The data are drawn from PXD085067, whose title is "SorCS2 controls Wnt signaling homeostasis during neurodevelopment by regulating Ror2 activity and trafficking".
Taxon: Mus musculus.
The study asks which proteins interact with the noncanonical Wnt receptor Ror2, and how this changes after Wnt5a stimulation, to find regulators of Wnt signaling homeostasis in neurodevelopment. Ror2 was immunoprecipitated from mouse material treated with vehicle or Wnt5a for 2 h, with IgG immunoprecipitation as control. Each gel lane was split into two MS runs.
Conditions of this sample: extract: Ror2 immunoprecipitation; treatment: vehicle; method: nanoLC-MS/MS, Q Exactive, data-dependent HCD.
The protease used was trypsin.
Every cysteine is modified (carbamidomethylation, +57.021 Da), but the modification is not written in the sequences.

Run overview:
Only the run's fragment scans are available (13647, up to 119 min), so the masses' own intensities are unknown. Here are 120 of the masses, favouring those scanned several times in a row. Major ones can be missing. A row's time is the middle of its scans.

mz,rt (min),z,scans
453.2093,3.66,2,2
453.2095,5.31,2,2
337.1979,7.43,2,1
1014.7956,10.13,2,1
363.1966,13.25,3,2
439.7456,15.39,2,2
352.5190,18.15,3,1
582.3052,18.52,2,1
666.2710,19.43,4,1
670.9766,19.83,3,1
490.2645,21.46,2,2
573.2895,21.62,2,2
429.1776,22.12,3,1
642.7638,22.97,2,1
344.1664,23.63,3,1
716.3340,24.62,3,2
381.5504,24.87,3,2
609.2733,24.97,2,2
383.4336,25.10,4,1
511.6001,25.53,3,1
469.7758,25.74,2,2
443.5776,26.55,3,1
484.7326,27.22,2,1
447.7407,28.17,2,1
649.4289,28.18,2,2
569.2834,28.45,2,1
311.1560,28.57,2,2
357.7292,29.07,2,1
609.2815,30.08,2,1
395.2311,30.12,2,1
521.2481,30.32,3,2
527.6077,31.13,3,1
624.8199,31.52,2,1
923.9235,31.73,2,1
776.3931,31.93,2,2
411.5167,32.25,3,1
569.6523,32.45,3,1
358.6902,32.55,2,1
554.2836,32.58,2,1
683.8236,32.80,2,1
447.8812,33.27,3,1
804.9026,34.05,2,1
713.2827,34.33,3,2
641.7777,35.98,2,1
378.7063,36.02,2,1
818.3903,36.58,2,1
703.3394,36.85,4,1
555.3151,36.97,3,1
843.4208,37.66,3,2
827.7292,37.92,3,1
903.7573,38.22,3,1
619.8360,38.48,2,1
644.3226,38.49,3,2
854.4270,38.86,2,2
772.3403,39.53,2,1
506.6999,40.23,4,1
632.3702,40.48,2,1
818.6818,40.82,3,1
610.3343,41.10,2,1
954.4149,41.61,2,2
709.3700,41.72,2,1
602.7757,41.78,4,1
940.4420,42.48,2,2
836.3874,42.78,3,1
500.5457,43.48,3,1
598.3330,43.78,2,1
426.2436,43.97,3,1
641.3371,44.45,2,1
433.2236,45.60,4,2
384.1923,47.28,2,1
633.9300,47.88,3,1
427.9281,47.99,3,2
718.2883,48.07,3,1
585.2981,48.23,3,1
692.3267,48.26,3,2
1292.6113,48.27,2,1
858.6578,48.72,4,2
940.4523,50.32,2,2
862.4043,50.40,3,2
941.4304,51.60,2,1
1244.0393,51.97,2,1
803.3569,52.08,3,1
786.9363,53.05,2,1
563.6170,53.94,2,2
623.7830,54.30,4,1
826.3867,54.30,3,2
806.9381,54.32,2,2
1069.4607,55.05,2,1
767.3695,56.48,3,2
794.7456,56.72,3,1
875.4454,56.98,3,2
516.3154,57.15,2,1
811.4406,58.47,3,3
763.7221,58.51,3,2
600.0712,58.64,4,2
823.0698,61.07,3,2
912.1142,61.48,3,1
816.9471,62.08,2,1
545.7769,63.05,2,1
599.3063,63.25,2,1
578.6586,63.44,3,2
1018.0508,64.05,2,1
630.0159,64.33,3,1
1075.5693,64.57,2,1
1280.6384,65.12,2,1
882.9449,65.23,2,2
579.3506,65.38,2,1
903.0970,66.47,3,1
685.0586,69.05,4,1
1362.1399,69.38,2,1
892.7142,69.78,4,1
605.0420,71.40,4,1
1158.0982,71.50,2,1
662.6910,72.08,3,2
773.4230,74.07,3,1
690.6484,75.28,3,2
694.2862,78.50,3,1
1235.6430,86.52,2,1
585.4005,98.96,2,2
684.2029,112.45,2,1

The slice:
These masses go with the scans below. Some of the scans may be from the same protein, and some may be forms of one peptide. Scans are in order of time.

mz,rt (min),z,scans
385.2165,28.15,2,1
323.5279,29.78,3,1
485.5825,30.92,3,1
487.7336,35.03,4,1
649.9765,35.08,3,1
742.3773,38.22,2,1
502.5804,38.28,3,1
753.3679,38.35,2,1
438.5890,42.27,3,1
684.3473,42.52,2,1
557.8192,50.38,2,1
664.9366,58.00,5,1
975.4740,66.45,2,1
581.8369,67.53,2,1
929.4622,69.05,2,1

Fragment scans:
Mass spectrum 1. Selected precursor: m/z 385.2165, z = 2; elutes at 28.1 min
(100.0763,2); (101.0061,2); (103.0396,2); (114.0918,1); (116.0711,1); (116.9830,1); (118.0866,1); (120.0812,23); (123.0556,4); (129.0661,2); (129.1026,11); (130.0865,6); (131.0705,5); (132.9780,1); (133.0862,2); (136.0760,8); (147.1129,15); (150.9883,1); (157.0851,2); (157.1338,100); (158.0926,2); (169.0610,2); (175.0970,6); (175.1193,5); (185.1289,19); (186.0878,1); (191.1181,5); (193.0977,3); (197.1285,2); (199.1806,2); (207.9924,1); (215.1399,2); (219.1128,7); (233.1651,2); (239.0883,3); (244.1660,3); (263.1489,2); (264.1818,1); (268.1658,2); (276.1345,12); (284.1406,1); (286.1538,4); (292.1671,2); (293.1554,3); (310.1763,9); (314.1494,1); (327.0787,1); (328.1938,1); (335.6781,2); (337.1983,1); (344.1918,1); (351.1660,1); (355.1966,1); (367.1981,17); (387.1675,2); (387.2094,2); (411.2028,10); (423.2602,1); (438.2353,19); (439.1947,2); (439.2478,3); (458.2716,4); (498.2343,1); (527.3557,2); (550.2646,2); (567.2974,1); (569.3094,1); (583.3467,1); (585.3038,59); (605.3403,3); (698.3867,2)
Explained peaks: 147.1129 y1 +K; 310.1763 y2 +Y; 367.1981 y3 +G; 438.2353 y4 +A; 585.3038 y5 +F; 293.1554 y5++; 698.3867 y6 +I; 185.1289 b2 +AI; 129.1026 y1-H2O; 130.0865 y1-NH3; 292.1671 y2-H2O; 157.1338 a2; 129.0661 internal AG; 191.1181 internal FA-CO; 219.1128 internal FA; 276.1345 internal FAG; 439.1947 internal FAGY; 120.0812 F immonium; 136.0760 Y immonium
Possible identities:
* AIFAGYK (confidence 0.99)
Source protein: Large ribosomal subunit protein eL33 (Rpl35a, O55142)

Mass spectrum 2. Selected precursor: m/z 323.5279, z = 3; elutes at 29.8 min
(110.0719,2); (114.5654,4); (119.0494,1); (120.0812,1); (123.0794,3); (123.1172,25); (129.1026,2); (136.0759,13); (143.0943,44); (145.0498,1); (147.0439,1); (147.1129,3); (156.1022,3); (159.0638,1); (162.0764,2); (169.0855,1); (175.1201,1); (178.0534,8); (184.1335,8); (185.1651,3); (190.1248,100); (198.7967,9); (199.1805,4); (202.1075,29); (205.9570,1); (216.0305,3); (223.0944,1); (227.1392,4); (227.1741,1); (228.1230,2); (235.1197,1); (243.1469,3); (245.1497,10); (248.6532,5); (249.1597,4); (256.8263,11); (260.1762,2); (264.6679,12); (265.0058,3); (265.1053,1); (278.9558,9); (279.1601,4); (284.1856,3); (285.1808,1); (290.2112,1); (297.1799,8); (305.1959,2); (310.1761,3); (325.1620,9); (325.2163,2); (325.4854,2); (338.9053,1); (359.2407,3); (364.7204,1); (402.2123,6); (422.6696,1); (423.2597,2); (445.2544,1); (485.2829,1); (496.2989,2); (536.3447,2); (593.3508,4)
Explained peaks: 175.1201 y1 +R; 359.2407 y3 +LA; 496.2989 y4 +H; 248.6532 y4++; 593.3508 y5 +P; 297.1799 y5++; 249.1597 a2; 110.0719 H immonium; 136.0759 Y immonium
Possible identities:
* YIVPHLAR (confidence 0.90)
Source protein: BTB/POZ domain-containing protein 3 (Btbd3, P58545)

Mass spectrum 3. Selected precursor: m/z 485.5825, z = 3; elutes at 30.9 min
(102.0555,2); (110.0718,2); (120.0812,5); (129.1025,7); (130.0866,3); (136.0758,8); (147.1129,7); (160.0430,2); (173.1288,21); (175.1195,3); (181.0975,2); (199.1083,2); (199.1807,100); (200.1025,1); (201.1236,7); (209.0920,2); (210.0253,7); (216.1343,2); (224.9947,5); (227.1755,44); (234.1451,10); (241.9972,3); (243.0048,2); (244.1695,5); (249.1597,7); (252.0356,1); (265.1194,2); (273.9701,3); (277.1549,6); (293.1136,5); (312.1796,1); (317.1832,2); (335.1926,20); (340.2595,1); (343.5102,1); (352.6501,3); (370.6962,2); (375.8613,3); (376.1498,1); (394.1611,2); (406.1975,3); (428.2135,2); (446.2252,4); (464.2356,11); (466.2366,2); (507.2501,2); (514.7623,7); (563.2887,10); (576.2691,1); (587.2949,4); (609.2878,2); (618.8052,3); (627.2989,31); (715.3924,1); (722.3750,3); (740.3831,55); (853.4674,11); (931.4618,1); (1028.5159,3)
Explained peaks: 175.1195 y1 +R; 587.2949 y4 +PWE; 715.3924 y5 +K; 931.4618 y7 +SE; 466.2366 y7++; 1028.5159 y8 +P; 514.7623 y8++; 563.2887 y9++ +P; 375.8613 y9+++; 201.1236 b2 +SL; 618.8052 y10-H2O++; 173.1288 a2; 102.0555 E immonium
Possible identities:
* SLEPPSEKPWER (confidence 0.90)
Source protein: Gem-associated protein 8 (Gemin8, Q8BHE1)

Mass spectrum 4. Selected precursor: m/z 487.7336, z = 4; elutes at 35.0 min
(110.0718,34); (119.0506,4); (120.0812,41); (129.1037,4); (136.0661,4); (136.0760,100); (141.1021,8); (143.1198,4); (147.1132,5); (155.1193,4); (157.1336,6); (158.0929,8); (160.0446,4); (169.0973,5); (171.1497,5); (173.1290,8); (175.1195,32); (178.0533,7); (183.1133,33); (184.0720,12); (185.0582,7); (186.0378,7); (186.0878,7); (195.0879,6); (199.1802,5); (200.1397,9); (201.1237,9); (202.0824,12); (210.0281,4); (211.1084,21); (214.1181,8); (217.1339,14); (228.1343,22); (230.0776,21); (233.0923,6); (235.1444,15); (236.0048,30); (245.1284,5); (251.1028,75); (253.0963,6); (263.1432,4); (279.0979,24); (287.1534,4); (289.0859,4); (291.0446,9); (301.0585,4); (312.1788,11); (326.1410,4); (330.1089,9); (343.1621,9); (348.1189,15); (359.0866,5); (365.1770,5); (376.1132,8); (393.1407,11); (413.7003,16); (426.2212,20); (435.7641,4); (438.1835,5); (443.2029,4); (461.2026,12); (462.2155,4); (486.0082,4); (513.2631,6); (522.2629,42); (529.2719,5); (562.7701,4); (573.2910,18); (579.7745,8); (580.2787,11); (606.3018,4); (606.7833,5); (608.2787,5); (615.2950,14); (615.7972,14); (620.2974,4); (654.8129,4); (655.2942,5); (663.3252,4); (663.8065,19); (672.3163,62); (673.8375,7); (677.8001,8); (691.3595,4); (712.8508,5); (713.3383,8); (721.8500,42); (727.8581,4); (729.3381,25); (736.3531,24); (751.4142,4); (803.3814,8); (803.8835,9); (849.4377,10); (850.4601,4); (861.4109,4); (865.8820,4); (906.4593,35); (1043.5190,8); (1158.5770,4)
Explained peaks: 175.1195 y1 +R; 312.1788 y2 +H; 426.2212 y3 +N; 573.2910 y4 +F; 736.3531 y5 +Y; 849.4377 y6 +L; 906.4593 y7 +G; 1043.5190 y8 +H; 522.2629 y8++; 579.7745 y9++ +D; 615.2950 y10++ +A; 672.3163 y11++ +N; 721.8500 y12++ +V; 803.3814 y13++ +Y; 228.1343 b2 +LN; 343.1621 b3 +D; 606.7833 b11++; 158.0929 y1-NH3; 663.8065 y11-NH3++; 712.8508 y12-H2O++; 713.3383 y12-NH3++; 211.1084 b2-NH3; 200.1397 a2; 186.0878 internal NA; 195.0879 internal HG; 202.0824 internal ND-CO; 214.1181 internal VN; 230.0776 internal ND; 251.1028 internal DY-CO; 279.0979 internal DY; 393.1407 internal NDY; 110.0718 H immonium; 120.0812 F immonium; 136.0760 Y immonium; 580.2787 y9++ 13C; 615.7972 y10++ 13C; 803.8835 y13++ 13C
Possible identities:
* LNDYVNADHGLYFNHR (confidence 0.99)
Source protein: Gem-associated protein 8 (Gemin8, Q8BHE1)

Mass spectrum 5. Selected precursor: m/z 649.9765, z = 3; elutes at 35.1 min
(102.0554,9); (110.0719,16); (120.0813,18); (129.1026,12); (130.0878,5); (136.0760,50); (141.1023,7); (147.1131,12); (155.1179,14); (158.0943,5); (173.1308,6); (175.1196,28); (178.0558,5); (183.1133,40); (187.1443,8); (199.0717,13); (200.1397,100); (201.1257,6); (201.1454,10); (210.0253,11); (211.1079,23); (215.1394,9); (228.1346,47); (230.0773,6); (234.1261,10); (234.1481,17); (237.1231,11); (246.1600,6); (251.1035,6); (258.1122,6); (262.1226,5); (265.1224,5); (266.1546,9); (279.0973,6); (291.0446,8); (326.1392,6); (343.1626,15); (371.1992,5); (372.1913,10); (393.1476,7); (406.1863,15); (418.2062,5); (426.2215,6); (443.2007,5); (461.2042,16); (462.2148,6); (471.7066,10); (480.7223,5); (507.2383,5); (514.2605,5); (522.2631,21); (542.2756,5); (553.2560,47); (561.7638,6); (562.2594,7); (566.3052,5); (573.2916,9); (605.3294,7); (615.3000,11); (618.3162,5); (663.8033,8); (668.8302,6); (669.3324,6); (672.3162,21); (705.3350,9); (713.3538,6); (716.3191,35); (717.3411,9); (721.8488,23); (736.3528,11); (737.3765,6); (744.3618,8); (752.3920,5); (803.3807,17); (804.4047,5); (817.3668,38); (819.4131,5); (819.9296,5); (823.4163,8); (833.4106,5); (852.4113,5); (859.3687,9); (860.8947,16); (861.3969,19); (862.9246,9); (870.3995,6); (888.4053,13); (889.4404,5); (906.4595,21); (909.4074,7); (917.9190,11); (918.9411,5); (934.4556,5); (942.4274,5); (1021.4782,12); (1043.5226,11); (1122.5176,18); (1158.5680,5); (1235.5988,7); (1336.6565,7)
The same neutral mass as scan 4, at another charge and at about the same time. Shared peaks include scan 4's y5, y7, y8, y8++, y10++, y11++, y12++ and y13++.
Explained peaks: 175.1196 y1 +R; 426.2215 y3 +NH; 573.2916 y4 +F; 736.3528 y5 +Y; 906.4595 y7 +GL; 1043.5226 y8 +H; 522.2631 y8++; 615.3000 y10++ +AD; 672.3162 y11++ +N; 721.8488 y12++ +V; 803.3807 y13++ +Y; 860.8947 y14++ +D; 917.9190 y15++ +N; 228.1346 b2 +LN; 343.1626 b3 +D; 158.0943 y1-NH3; 889.4404 y7-NH3; 663.8033 y11-NH3++; 909.4074 y15-NH3++; 211.1079 b2-NH3; 326.1392 b3-NH3; 200.1397 a2; 230.0773 internal ND; 251.1035 internal DY-CO; 279.0973 internal DY; 110.0719 H immonium; 120.0813 F immonium; 136.0760 Y immonium; 201.1454 a2 13C; 861.3969 y14++ 13C
Possible identities:
* LNDYVNADHGLYFNHR (confidence 0.99)
Source protein: Gem-associated protein 8 (Gemin8, Q8BHE1)

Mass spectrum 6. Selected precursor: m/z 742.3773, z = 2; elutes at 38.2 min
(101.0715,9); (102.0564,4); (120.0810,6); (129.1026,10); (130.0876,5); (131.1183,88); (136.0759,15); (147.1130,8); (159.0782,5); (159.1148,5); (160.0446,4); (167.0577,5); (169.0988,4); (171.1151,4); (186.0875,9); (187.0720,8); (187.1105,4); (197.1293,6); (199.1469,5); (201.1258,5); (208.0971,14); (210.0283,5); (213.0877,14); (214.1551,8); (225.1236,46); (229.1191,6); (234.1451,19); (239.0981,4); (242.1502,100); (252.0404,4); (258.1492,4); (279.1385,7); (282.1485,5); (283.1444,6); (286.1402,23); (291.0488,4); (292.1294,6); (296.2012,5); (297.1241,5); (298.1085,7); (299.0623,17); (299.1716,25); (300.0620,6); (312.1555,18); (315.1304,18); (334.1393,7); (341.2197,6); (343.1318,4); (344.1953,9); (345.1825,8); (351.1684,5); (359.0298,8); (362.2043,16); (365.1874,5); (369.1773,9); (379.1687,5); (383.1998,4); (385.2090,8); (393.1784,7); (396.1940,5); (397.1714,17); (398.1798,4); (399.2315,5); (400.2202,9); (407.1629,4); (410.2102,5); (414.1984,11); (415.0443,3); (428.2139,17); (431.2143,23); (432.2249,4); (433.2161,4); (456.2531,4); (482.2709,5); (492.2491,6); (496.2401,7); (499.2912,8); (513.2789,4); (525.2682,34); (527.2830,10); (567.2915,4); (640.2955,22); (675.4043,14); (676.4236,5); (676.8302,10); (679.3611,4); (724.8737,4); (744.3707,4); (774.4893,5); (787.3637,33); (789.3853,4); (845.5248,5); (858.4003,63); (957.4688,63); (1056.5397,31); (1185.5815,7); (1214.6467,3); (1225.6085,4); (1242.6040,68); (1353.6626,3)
Explained peaks: 147.1130 y1 +K; 234.1451 y2 +S; 362.2043 y3 +Q; 525.2682 y4 +Y; 640.2955 y5 +D; 787.3637 y6 +F; 858.4003 y7 +A; 957.4688 y8 +V; 1056.5397 y9 +V; 1185.5815 y10 +E; 1242.6040 y11 +G; 242.1502 b2 +LQ; 299.1716 b3 +G; 428.2139 b4 +E; 527.2830 b5 +V; 129.1026 y1-H2O; 130.0876 y1-NH3; 344.1953 y3-H2O; 676.8302 y12-H2O++; 225.1236 b2-NH3; 282.1485 b3-NH3; 214.1551 a2; 400.2202 a4; 499.2912 a5; 159.0782 internal GE-CO; 186.0875 internal QG; 187.0720 internal GE; 201.1258 internal EV-CO; 229.1191 internal EV; 286.1402 internal GEV; 292.1294 internal YQ; 315.1304 internal QGE; 334.1393 internal AFD; 385.2090 internal GEVV; 414.1984 internal QGEV; 101.0715 Q immonium; 102.0564 E immonium; 120.0810 F immonium; 136.0759 Y immonium
Possible identities:
* LQGEVVAFDYQSK (confidence 0.99)
Source protein: Protein LSM12 (Lsm12, Q9D0R8)

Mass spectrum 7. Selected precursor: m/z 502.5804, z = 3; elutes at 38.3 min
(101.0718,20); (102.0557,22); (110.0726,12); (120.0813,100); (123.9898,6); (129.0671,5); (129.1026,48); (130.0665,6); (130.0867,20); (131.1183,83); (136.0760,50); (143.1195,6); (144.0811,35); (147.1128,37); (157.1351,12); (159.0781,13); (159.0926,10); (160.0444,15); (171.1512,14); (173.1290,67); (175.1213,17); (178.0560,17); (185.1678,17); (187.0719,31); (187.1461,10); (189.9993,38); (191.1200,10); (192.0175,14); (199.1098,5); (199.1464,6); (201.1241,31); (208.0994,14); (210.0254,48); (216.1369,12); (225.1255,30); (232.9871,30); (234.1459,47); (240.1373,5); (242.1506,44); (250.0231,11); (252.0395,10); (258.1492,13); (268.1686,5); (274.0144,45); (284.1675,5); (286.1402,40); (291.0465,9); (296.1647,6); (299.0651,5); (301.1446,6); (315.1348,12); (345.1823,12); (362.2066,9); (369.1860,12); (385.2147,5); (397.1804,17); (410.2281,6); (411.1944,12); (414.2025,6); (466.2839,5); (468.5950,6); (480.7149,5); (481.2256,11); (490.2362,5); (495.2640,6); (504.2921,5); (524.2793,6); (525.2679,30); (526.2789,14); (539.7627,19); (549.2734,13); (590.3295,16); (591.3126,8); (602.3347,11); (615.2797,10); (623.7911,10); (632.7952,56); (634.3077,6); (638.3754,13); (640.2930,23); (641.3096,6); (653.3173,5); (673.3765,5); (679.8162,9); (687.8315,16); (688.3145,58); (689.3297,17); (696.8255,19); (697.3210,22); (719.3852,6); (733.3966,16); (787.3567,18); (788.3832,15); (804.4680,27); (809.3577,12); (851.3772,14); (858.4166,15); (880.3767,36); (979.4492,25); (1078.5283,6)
Compared with scan 6, this peptide measures about 21.98 Da heavier. Recurring here: that scan's b2, y1, y2, y3 and y4. Shifted by that mass: that scan's y6 to 809.3577, y7 to 880.3767, y8 to 979.4492, y9 to 1078.5283.
Explained peaks: 147.1128 y1 +K; 234.1459 y2 +S; 362.2066 y3 +Q; 525.2679 y4 +Y; 809.3577 y6 +FD(+21.98); 880.3767 y7 +A; 979.4492 y8 +V; 490.2362 y8++; 1078.5283 y9 +V; 539.7627 y9++; 632.7952 y11++ +GE; 696.8255 y12++ +Q; 242.1506 b2 +LQ; 129.1026 y1-H2O; 130.0867 y1-NH3; 216.1369 y2-H2O; 345.1823 y3-NH3; 481.2256 y8-H2O++; 623.7911 y11-H2O++; 688.3145 y12-NH3++; 225.1255 b2-NH3; 411.1944 b4-NH3; 286.1402 internal GEV; 414.2025 internal QGEV; 101.0718 Q immonium; 102.0557 E immonium; 120.0813 F immonium; 136.0760 Y immonium; 697.3210 y12++ 13C
Possible identities:
* LQGEVVAFDYQSK plus a sodium ion in place of a proton (+21.982 Da), site not determined (confidence 0.90)
Source protein: Protein LSM12 (Lsm12, Q9D0R8)

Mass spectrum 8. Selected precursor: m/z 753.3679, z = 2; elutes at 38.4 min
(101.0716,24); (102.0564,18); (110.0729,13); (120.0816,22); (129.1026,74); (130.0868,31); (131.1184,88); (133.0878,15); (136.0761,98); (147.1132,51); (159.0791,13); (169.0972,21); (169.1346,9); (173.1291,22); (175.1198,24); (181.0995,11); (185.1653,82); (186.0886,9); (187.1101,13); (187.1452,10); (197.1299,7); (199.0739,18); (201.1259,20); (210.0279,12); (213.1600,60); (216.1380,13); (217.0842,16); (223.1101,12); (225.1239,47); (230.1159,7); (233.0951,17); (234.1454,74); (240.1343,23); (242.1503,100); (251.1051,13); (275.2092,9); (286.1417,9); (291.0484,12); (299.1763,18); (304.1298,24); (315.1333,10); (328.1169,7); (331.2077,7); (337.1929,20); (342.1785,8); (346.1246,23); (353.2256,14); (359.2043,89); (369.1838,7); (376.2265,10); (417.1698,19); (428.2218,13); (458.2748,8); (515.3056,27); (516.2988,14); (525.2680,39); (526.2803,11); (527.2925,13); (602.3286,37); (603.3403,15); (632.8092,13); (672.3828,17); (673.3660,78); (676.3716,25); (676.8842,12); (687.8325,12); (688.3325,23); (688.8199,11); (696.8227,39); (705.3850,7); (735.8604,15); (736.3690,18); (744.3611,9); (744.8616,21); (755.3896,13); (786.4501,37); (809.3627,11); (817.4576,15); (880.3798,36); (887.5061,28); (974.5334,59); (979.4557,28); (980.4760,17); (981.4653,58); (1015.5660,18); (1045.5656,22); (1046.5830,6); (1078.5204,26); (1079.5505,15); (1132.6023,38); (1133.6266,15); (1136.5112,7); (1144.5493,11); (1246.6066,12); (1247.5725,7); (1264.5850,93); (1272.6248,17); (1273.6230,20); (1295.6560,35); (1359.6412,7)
Same neutral mass as scan 7, in a different charge state and at about the same time. The peaks in common include that scan's b2, y1, y2, y4, y7, y8, y9 and y12++.
Explained peaks: 147.1132 y1 +K; 234.1454 y2 +S; 525.2680 y4 +YQ; 880.3798 y7 +AFD(+21.98); 979.4557 y8 +V; 1078.5204 y9 +V; 1264.5850 y11 +GE; 696.8227 y12++ +Q; 242.1503 b2 +LQ; 299.1763 b3 +G; 428.2218 b4 +E; 527.2925 b5 +V; 981.4653 b9; 1144.5493 b10 +Y; 1359.6412 b12 +QS; 129.1026 y1-H2O; 130.0868 y1-NH3; 216.1380 y2-H2O; 1247.5725 y11-NH3; 225.1239 b2-NH3; 744.3611 precursor-H2O++; 744.8616 precursor-NH3++; 286.1417 internal GEV; 315.1333 internal QGE; 101.0716 Q immonium; 102.0564 E immonium; 120.0816 F immonium; 136.0761 Y immonium
Possible identities:
* LQGEVVAFDYQSK, carrying a sodium ion in place of a proton (+21.982 Da) at an undetermined site (confidence 0.90)
Source protein: Protein LSM12 (Lsm12, Q9D0R8)

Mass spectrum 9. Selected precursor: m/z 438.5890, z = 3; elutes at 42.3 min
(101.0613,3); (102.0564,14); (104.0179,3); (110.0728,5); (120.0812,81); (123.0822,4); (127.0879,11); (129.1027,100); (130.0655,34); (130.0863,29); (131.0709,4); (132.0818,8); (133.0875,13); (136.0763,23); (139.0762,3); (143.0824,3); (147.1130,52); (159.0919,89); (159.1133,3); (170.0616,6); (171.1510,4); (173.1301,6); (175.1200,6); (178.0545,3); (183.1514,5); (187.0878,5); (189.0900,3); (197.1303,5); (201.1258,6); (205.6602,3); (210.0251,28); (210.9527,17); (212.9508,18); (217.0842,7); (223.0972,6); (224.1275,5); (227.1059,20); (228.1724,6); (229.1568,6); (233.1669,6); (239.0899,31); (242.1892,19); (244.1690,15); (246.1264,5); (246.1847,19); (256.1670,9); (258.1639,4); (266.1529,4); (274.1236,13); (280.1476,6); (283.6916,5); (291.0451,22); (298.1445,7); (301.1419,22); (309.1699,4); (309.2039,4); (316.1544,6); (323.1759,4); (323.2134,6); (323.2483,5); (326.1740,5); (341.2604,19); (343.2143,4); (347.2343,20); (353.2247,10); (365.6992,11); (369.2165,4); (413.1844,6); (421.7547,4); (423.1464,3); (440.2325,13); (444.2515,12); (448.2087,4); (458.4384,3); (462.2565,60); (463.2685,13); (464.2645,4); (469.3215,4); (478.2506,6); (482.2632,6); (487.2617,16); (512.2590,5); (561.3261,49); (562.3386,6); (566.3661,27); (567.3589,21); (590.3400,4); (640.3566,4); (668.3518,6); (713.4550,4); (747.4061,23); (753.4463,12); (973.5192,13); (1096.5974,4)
Explained peaks: 147.1130 y1 +K; 246.1847 y2 +V; 347.2343 y3 +T; 462.2565 y4 +D; 561.3261 y5 +V; 747.4061 y6 +W; 973.5192 y8 +PE; 487.2617 y8++; 242.1892 b2 +LK; 341.2604 b3 +V; 567.3589 b5 +PE; 753.4463 b6 +W; 129.1027 y1-H2O; 130.0863 y1-NH3; 228.1724 y2-H2O; 229.1568 y2-NH3; 444.2515 y4-H2O; 365.6992 y6-NH3++; 478.2506 y8-H2O++; 323.2483 b3-H2O; 298.1445 internal VDT-H2O; 316.1544 internal VDT; 326.1740 internal VPE; 413.1844 internal PEW; 512.2590 internal VPEW; 102.0564 E immonium; 159.0919 W immonium
Possible identities:
* LKVPEWVDTVK (confidence 0.99)
Source protein: Small ribosomal subunit protein eS19 (Rps19, Q9CZX8)

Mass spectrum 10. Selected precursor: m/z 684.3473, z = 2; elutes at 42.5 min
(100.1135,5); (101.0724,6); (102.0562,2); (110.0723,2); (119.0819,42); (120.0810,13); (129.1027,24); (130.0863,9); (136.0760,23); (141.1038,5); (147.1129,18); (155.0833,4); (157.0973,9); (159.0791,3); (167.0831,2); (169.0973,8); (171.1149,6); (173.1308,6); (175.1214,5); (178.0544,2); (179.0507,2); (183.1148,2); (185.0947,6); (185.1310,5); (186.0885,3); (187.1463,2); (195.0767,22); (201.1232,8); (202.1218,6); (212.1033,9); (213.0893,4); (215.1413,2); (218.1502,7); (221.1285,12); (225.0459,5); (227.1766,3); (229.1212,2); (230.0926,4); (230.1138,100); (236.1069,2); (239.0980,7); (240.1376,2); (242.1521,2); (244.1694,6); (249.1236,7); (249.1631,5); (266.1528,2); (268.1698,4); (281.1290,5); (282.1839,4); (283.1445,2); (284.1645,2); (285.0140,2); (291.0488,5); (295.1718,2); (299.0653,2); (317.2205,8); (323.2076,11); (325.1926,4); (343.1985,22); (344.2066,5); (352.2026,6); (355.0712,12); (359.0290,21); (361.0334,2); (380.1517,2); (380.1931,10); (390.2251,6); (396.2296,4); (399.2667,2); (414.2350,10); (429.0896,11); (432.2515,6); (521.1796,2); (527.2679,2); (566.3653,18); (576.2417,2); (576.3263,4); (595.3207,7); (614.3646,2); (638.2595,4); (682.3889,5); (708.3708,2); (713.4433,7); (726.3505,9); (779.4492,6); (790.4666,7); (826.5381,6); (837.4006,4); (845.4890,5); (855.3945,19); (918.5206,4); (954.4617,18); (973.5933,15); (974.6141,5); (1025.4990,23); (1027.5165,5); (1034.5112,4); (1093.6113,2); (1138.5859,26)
Explained peaks: 147.1129 y1 +K; 218.1502 y2 +A; 317.2205 y3 +V; 726.3505 y6 +MYD; 855.3945 y7 +E; 954.4617 y8 +V; 1025.4990 y9 +A; 1138.5859 y10 +L; 230.1138 b2 +TQ; 343.1985 b3 +L; 414.2350 b4 +A; 129.1027 y1-H2O; 130.0863 y1-NH3; 201.1232 y2-NH3; 212.1033 b2-H2O; 213.0893 b2-NH3; 202.1218 a2; 171.1149 internal AV; 242.1521 internal QL; 101.0724 Q immonium; 102.0562 E immonium; 136.0760 Y immonium
Possible identities:
* TQLAVEMYDVAK (confidence 0.99)
Source protein: RB1-inducible coiled-coil protein 1 (Rb1cc1, Q9ESK9)

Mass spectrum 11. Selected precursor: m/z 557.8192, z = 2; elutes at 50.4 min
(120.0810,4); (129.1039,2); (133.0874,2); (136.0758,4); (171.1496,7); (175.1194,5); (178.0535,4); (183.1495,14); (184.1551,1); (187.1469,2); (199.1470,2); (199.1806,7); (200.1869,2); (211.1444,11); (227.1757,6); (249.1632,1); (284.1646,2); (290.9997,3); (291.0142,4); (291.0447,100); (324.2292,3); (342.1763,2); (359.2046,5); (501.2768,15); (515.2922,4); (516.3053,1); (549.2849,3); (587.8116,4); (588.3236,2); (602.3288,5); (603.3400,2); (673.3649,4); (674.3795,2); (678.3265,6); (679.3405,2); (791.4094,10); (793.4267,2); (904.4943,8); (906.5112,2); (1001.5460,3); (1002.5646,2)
Explained peaks: 175.1194 y1 +R; 549.2849 y4 +CLT; 678.3265 y5 +E; 791.4094 y6 +L; 904.4943 y7 +L; 1001.5460 y8 +P; 501.2768 y8++; 211.1444 b2 +IP; 324.2292 b3 +L; 183.1495 a2; 184.1551 a2 13C
Possible identities:
* IPLLECLTR (confidence 0.99)
Source protein: RB1-inducible coiled-coil protein 1 (Rb1cc1, Q9ESK9)

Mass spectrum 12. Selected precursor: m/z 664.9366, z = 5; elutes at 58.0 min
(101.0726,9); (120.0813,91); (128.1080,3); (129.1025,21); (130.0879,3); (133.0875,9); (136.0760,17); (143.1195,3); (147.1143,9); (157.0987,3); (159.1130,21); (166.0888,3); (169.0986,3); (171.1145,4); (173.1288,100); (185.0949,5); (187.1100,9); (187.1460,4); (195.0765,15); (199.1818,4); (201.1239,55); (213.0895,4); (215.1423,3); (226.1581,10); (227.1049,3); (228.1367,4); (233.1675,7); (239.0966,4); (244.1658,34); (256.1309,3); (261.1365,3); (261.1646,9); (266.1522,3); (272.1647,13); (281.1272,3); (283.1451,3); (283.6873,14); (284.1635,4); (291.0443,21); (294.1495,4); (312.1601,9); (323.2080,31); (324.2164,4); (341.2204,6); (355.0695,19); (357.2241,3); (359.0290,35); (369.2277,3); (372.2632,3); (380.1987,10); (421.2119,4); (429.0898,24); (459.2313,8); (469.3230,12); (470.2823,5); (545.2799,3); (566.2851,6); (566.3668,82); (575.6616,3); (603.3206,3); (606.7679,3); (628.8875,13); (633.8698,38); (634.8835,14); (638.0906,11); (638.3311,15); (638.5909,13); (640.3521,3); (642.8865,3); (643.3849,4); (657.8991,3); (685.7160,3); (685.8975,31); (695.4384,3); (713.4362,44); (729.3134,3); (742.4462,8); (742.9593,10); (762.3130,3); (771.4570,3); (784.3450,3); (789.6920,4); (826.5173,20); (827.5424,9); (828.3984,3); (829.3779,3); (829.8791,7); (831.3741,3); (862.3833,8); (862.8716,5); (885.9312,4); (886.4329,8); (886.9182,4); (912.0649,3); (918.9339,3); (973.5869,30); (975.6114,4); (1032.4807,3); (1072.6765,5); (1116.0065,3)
Explained peaks: 147.1143 y1 +K; 244.1658 y2 +P; 372.2632 y3 +K; 566.3668 y5 +PP; 283.6873 y5++; 713.4362 y6 +F; 357.2241 y6++; 826.5173 y7 +I; 973.5869 y8 +F; 1072.6765 y9 +V; 685.8975 y13++; 742.4462 y14++ +L; 129.1025 y1-H2O; 130.0879 y1-NH3; 1116.0065 b20-H2O++; 228.1367 internal LGG; 266.1522 internal PSV-H2O; 284.1635 internal PSV; 323.2080 internal PPK; 341.2204 internal LLGG; 120.0813 F immonium
Possible identities:
* CPTCPTCHKCPVPELLGGPSVFIFPPKPK (confidence 0.90)

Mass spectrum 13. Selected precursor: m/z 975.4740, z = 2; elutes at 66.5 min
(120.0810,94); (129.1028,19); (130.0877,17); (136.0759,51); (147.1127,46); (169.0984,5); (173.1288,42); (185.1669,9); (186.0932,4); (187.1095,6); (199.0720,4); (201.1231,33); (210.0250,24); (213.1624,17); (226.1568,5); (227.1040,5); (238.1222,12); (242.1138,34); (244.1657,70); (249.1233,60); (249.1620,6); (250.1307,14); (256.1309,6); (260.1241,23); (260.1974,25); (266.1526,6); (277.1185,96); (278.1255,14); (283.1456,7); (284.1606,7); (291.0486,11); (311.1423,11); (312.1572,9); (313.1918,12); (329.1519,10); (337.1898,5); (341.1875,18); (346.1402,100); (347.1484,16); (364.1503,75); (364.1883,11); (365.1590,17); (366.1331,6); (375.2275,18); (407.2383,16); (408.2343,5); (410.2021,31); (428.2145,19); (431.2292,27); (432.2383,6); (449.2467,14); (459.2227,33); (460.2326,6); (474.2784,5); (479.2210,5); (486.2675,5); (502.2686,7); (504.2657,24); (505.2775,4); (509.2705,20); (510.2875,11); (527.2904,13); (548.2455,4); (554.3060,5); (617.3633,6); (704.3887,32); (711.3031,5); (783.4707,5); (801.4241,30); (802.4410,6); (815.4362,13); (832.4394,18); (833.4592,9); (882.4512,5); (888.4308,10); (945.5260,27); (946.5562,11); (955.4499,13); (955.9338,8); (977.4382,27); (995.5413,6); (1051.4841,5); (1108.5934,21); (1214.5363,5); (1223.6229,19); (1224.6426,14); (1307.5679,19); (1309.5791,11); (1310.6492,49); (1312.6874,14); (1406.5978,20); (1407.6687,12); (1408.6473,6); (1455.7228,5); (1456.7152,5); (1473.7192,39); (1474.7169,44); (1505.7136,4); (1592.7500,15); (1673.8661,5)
Explained peaks: 147.1127 y1 +K; 260.1974 y2 +I; 375.2275 y3 +D; 504.2657 y4 +E; 704.3887 y6 +SI; 832.4394 y7 +Q; 945.5260 y8 +L; 1108.5934 y9 +Y; 1223.6229 y10 +D; 1310.6492 y11 +S; 1473.7192 y12 +Y; 277.1185 b2 +FE; 364.1503 b3 +S; 129.1028 y1-H2O; 130.0877 y1-NH3; 1455.7228 y12-H2O; 346.1402 b3-H2O; 459.2227 b4-H2O; 249.1233 a2; 173.1288 internal SI-CO; 201.1231 internal SI; 364.1883 internal SIY; 366.1331 internal YSD; 120.0810 F immonium; 136.0759 Y immonium; 1456.7152 y12-H2O 13C; 1474.7169 y12 13C
Possible identities:
* FESIYSDYLQSIEDIK (confidence 0.99)
Source protein: RB1-inducible coiled-coil protein 1 (Rb1cc1, Q9ESK9)

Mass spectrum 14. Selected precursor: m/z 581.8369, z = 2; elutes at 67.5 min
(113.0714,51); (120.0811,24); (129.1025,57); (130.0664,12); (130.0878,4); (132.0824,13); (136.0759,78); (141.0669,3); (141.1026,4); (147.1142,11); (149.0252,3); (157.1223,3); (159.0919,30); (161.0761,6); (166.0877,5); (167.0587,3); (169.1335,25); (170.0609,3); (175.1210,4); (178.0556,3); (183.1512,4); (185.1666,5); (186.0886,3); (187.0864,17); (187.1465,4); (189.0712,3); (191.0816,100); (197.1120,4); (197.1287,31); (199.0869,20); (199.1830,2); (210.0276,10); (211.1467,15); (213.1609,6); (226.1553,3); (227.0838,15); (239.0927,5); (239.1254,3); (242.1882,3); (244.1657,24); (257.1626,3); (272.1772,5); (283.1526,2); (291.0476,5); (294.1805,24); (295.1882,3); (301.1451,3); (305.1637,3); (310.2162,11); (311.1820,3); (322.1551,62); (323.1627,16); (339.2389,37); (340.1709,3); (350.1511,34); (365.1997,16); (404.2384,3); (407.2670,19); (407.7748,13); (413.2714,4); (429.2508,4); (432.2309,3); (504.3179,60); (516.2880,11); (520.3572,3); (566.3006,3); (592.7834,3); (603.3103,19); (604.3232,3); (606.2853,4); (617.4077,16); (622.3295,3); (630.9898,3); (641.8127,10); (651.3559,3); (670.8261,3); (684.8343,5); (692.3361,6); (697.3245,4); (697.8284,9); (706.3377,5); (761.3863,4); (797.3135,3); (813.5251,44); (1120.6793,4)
Explained peaks: 166.0877 y1 +F; 294.1805 y2 +K; 407.2670 y3 +L; 504.3179 y4 +P; 617.4077 y5 +I; 813.5251 y7 +PV; 350.1511 b2 +YW; 322.1551 a2; 310.2162 internal PVI; 339.2389 internal PLK; 120.0811 F immonium; 136.0759 Y immonium; 159.0919 W immonium
Possible identities:
* YWPVIPLKF (confidence 0.99)
Source protein: Gem-associated protein 8 (Gemin8, Q8BHE1)

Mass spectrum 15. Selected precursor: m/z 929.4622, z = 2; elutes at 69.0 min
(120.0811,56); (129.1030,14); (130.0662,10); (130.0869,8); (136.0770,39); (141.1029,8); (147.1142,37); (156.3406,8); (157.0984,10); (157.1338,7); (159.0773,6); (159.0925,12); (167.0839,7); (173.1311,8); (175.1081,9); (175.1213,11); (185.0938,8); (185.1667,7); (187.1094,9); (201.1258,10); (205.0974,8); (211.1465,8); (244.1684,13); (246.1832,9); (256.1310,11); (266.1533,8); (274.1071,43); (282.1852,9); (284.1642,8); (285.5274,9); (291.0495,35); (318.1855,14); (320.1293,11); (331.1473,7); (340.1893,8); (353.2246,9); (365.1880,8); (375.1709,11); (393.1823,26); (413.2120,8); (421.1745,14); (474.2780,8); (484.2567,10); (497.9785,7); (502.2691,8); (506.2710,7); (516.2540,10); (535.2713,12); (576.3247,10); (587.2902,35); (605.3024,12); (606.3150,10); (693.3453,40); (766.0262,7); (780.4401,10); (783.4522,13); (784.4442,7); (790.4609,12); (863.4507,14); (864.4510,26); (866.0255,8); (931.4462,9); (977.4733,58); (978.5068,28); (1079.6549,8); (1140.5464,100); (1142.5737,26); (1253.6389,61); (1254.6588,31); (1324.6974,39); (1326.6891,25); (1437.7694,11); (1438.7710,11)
Explained peaks: 175.1213 y1 +R; 535.2713 y4 +SLC; 606.3150 y5 +A; 693.3453 y6 +S; 863.4507 y8 +GL; 1140.5464 y10 +YN; 1253.6389 y11 +L; 1324.6974 y12 +A; 1437.7694 y13 +L; 274.1071 b3 +TDG; 421.1745 b4 +F; 605.3024 b6 +LA; 516.2540 b5-H2O; 587.2902 b6-H2O; 977.4733 b9-H2O; 393.1823 a4; 159.0773 internal SA; 173.1311 internal LS-CO; 201.1258 internal LS; 205.0974 internal GF; 318.1855 internal GFL; 320.1293 internal DGF; 120.0811 F immonium; 136.0770 Y immonium; 1438.7710 y13 13C
Possible identities:
* TDGFLALYNGLSASLCR (confidence 0.99)
Source protein: Mitochondrial dicarboxylate carrier (Slc25a10, Q9QZD8)

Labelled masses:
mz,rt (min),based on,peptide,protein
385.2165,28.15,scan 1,AIFAGYK,Rpl35a
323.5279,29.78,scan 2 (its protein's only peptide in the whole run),YIVPHLAR,Btbd3 (rests on one peptide)
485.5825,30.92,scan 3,SLEPPSEKPWER,Gemin8
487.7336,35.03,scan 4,LNDYVNADHGLYFNHR,Gemin8
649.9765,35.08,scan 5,LNDYVNADHGLYFNHR,Gemin8
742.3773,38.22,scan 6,LQGEVVAFDYQSK,Lsm12
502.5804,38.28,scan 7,LQGEVVAFDYQSK + a sodium ion in place of a proton (+21.982 Da) (site open),Lsm12
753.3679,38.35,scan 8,"LQGEVVAFDYQSK plus a sodium ion in place of a proton (+21.982 Da), site not determined",Lsm12
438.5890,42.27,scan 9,LKVPEWVDTVK,Rps19
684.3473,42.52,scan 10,TQLAVEMYDVAK,Rb1cc1
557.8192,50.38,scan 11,IPLLECLTR,Rb1cc1
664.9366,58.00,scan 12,CPTCPTCHKCPVPELLGGPSVFIFPPKPK,-
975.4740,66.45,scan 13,FESIYSDYLQSIEDIK,Rb1cc1
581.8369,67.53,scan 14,YWPVIPLKF,Gemin8
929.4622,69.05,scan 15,TDGFLALYNGLSASLCR,Slc25a10

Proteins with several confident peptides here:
- Scans 3, 4, 5 and 14: 3 peptides of Gem-associated protein 8 (Gemin8, Q8BHE1). These scans cover residues 164-179, 181-192 and 230-238 of its 238 residues.
- Scans 10, 11 and 13: 3 peptides of RB1-inducible coiled-coil protein 1 (Rb1cc1, Q9ESK9). These scans cover residues 119-130, 171-186 and 202-210 of its 1588 residues.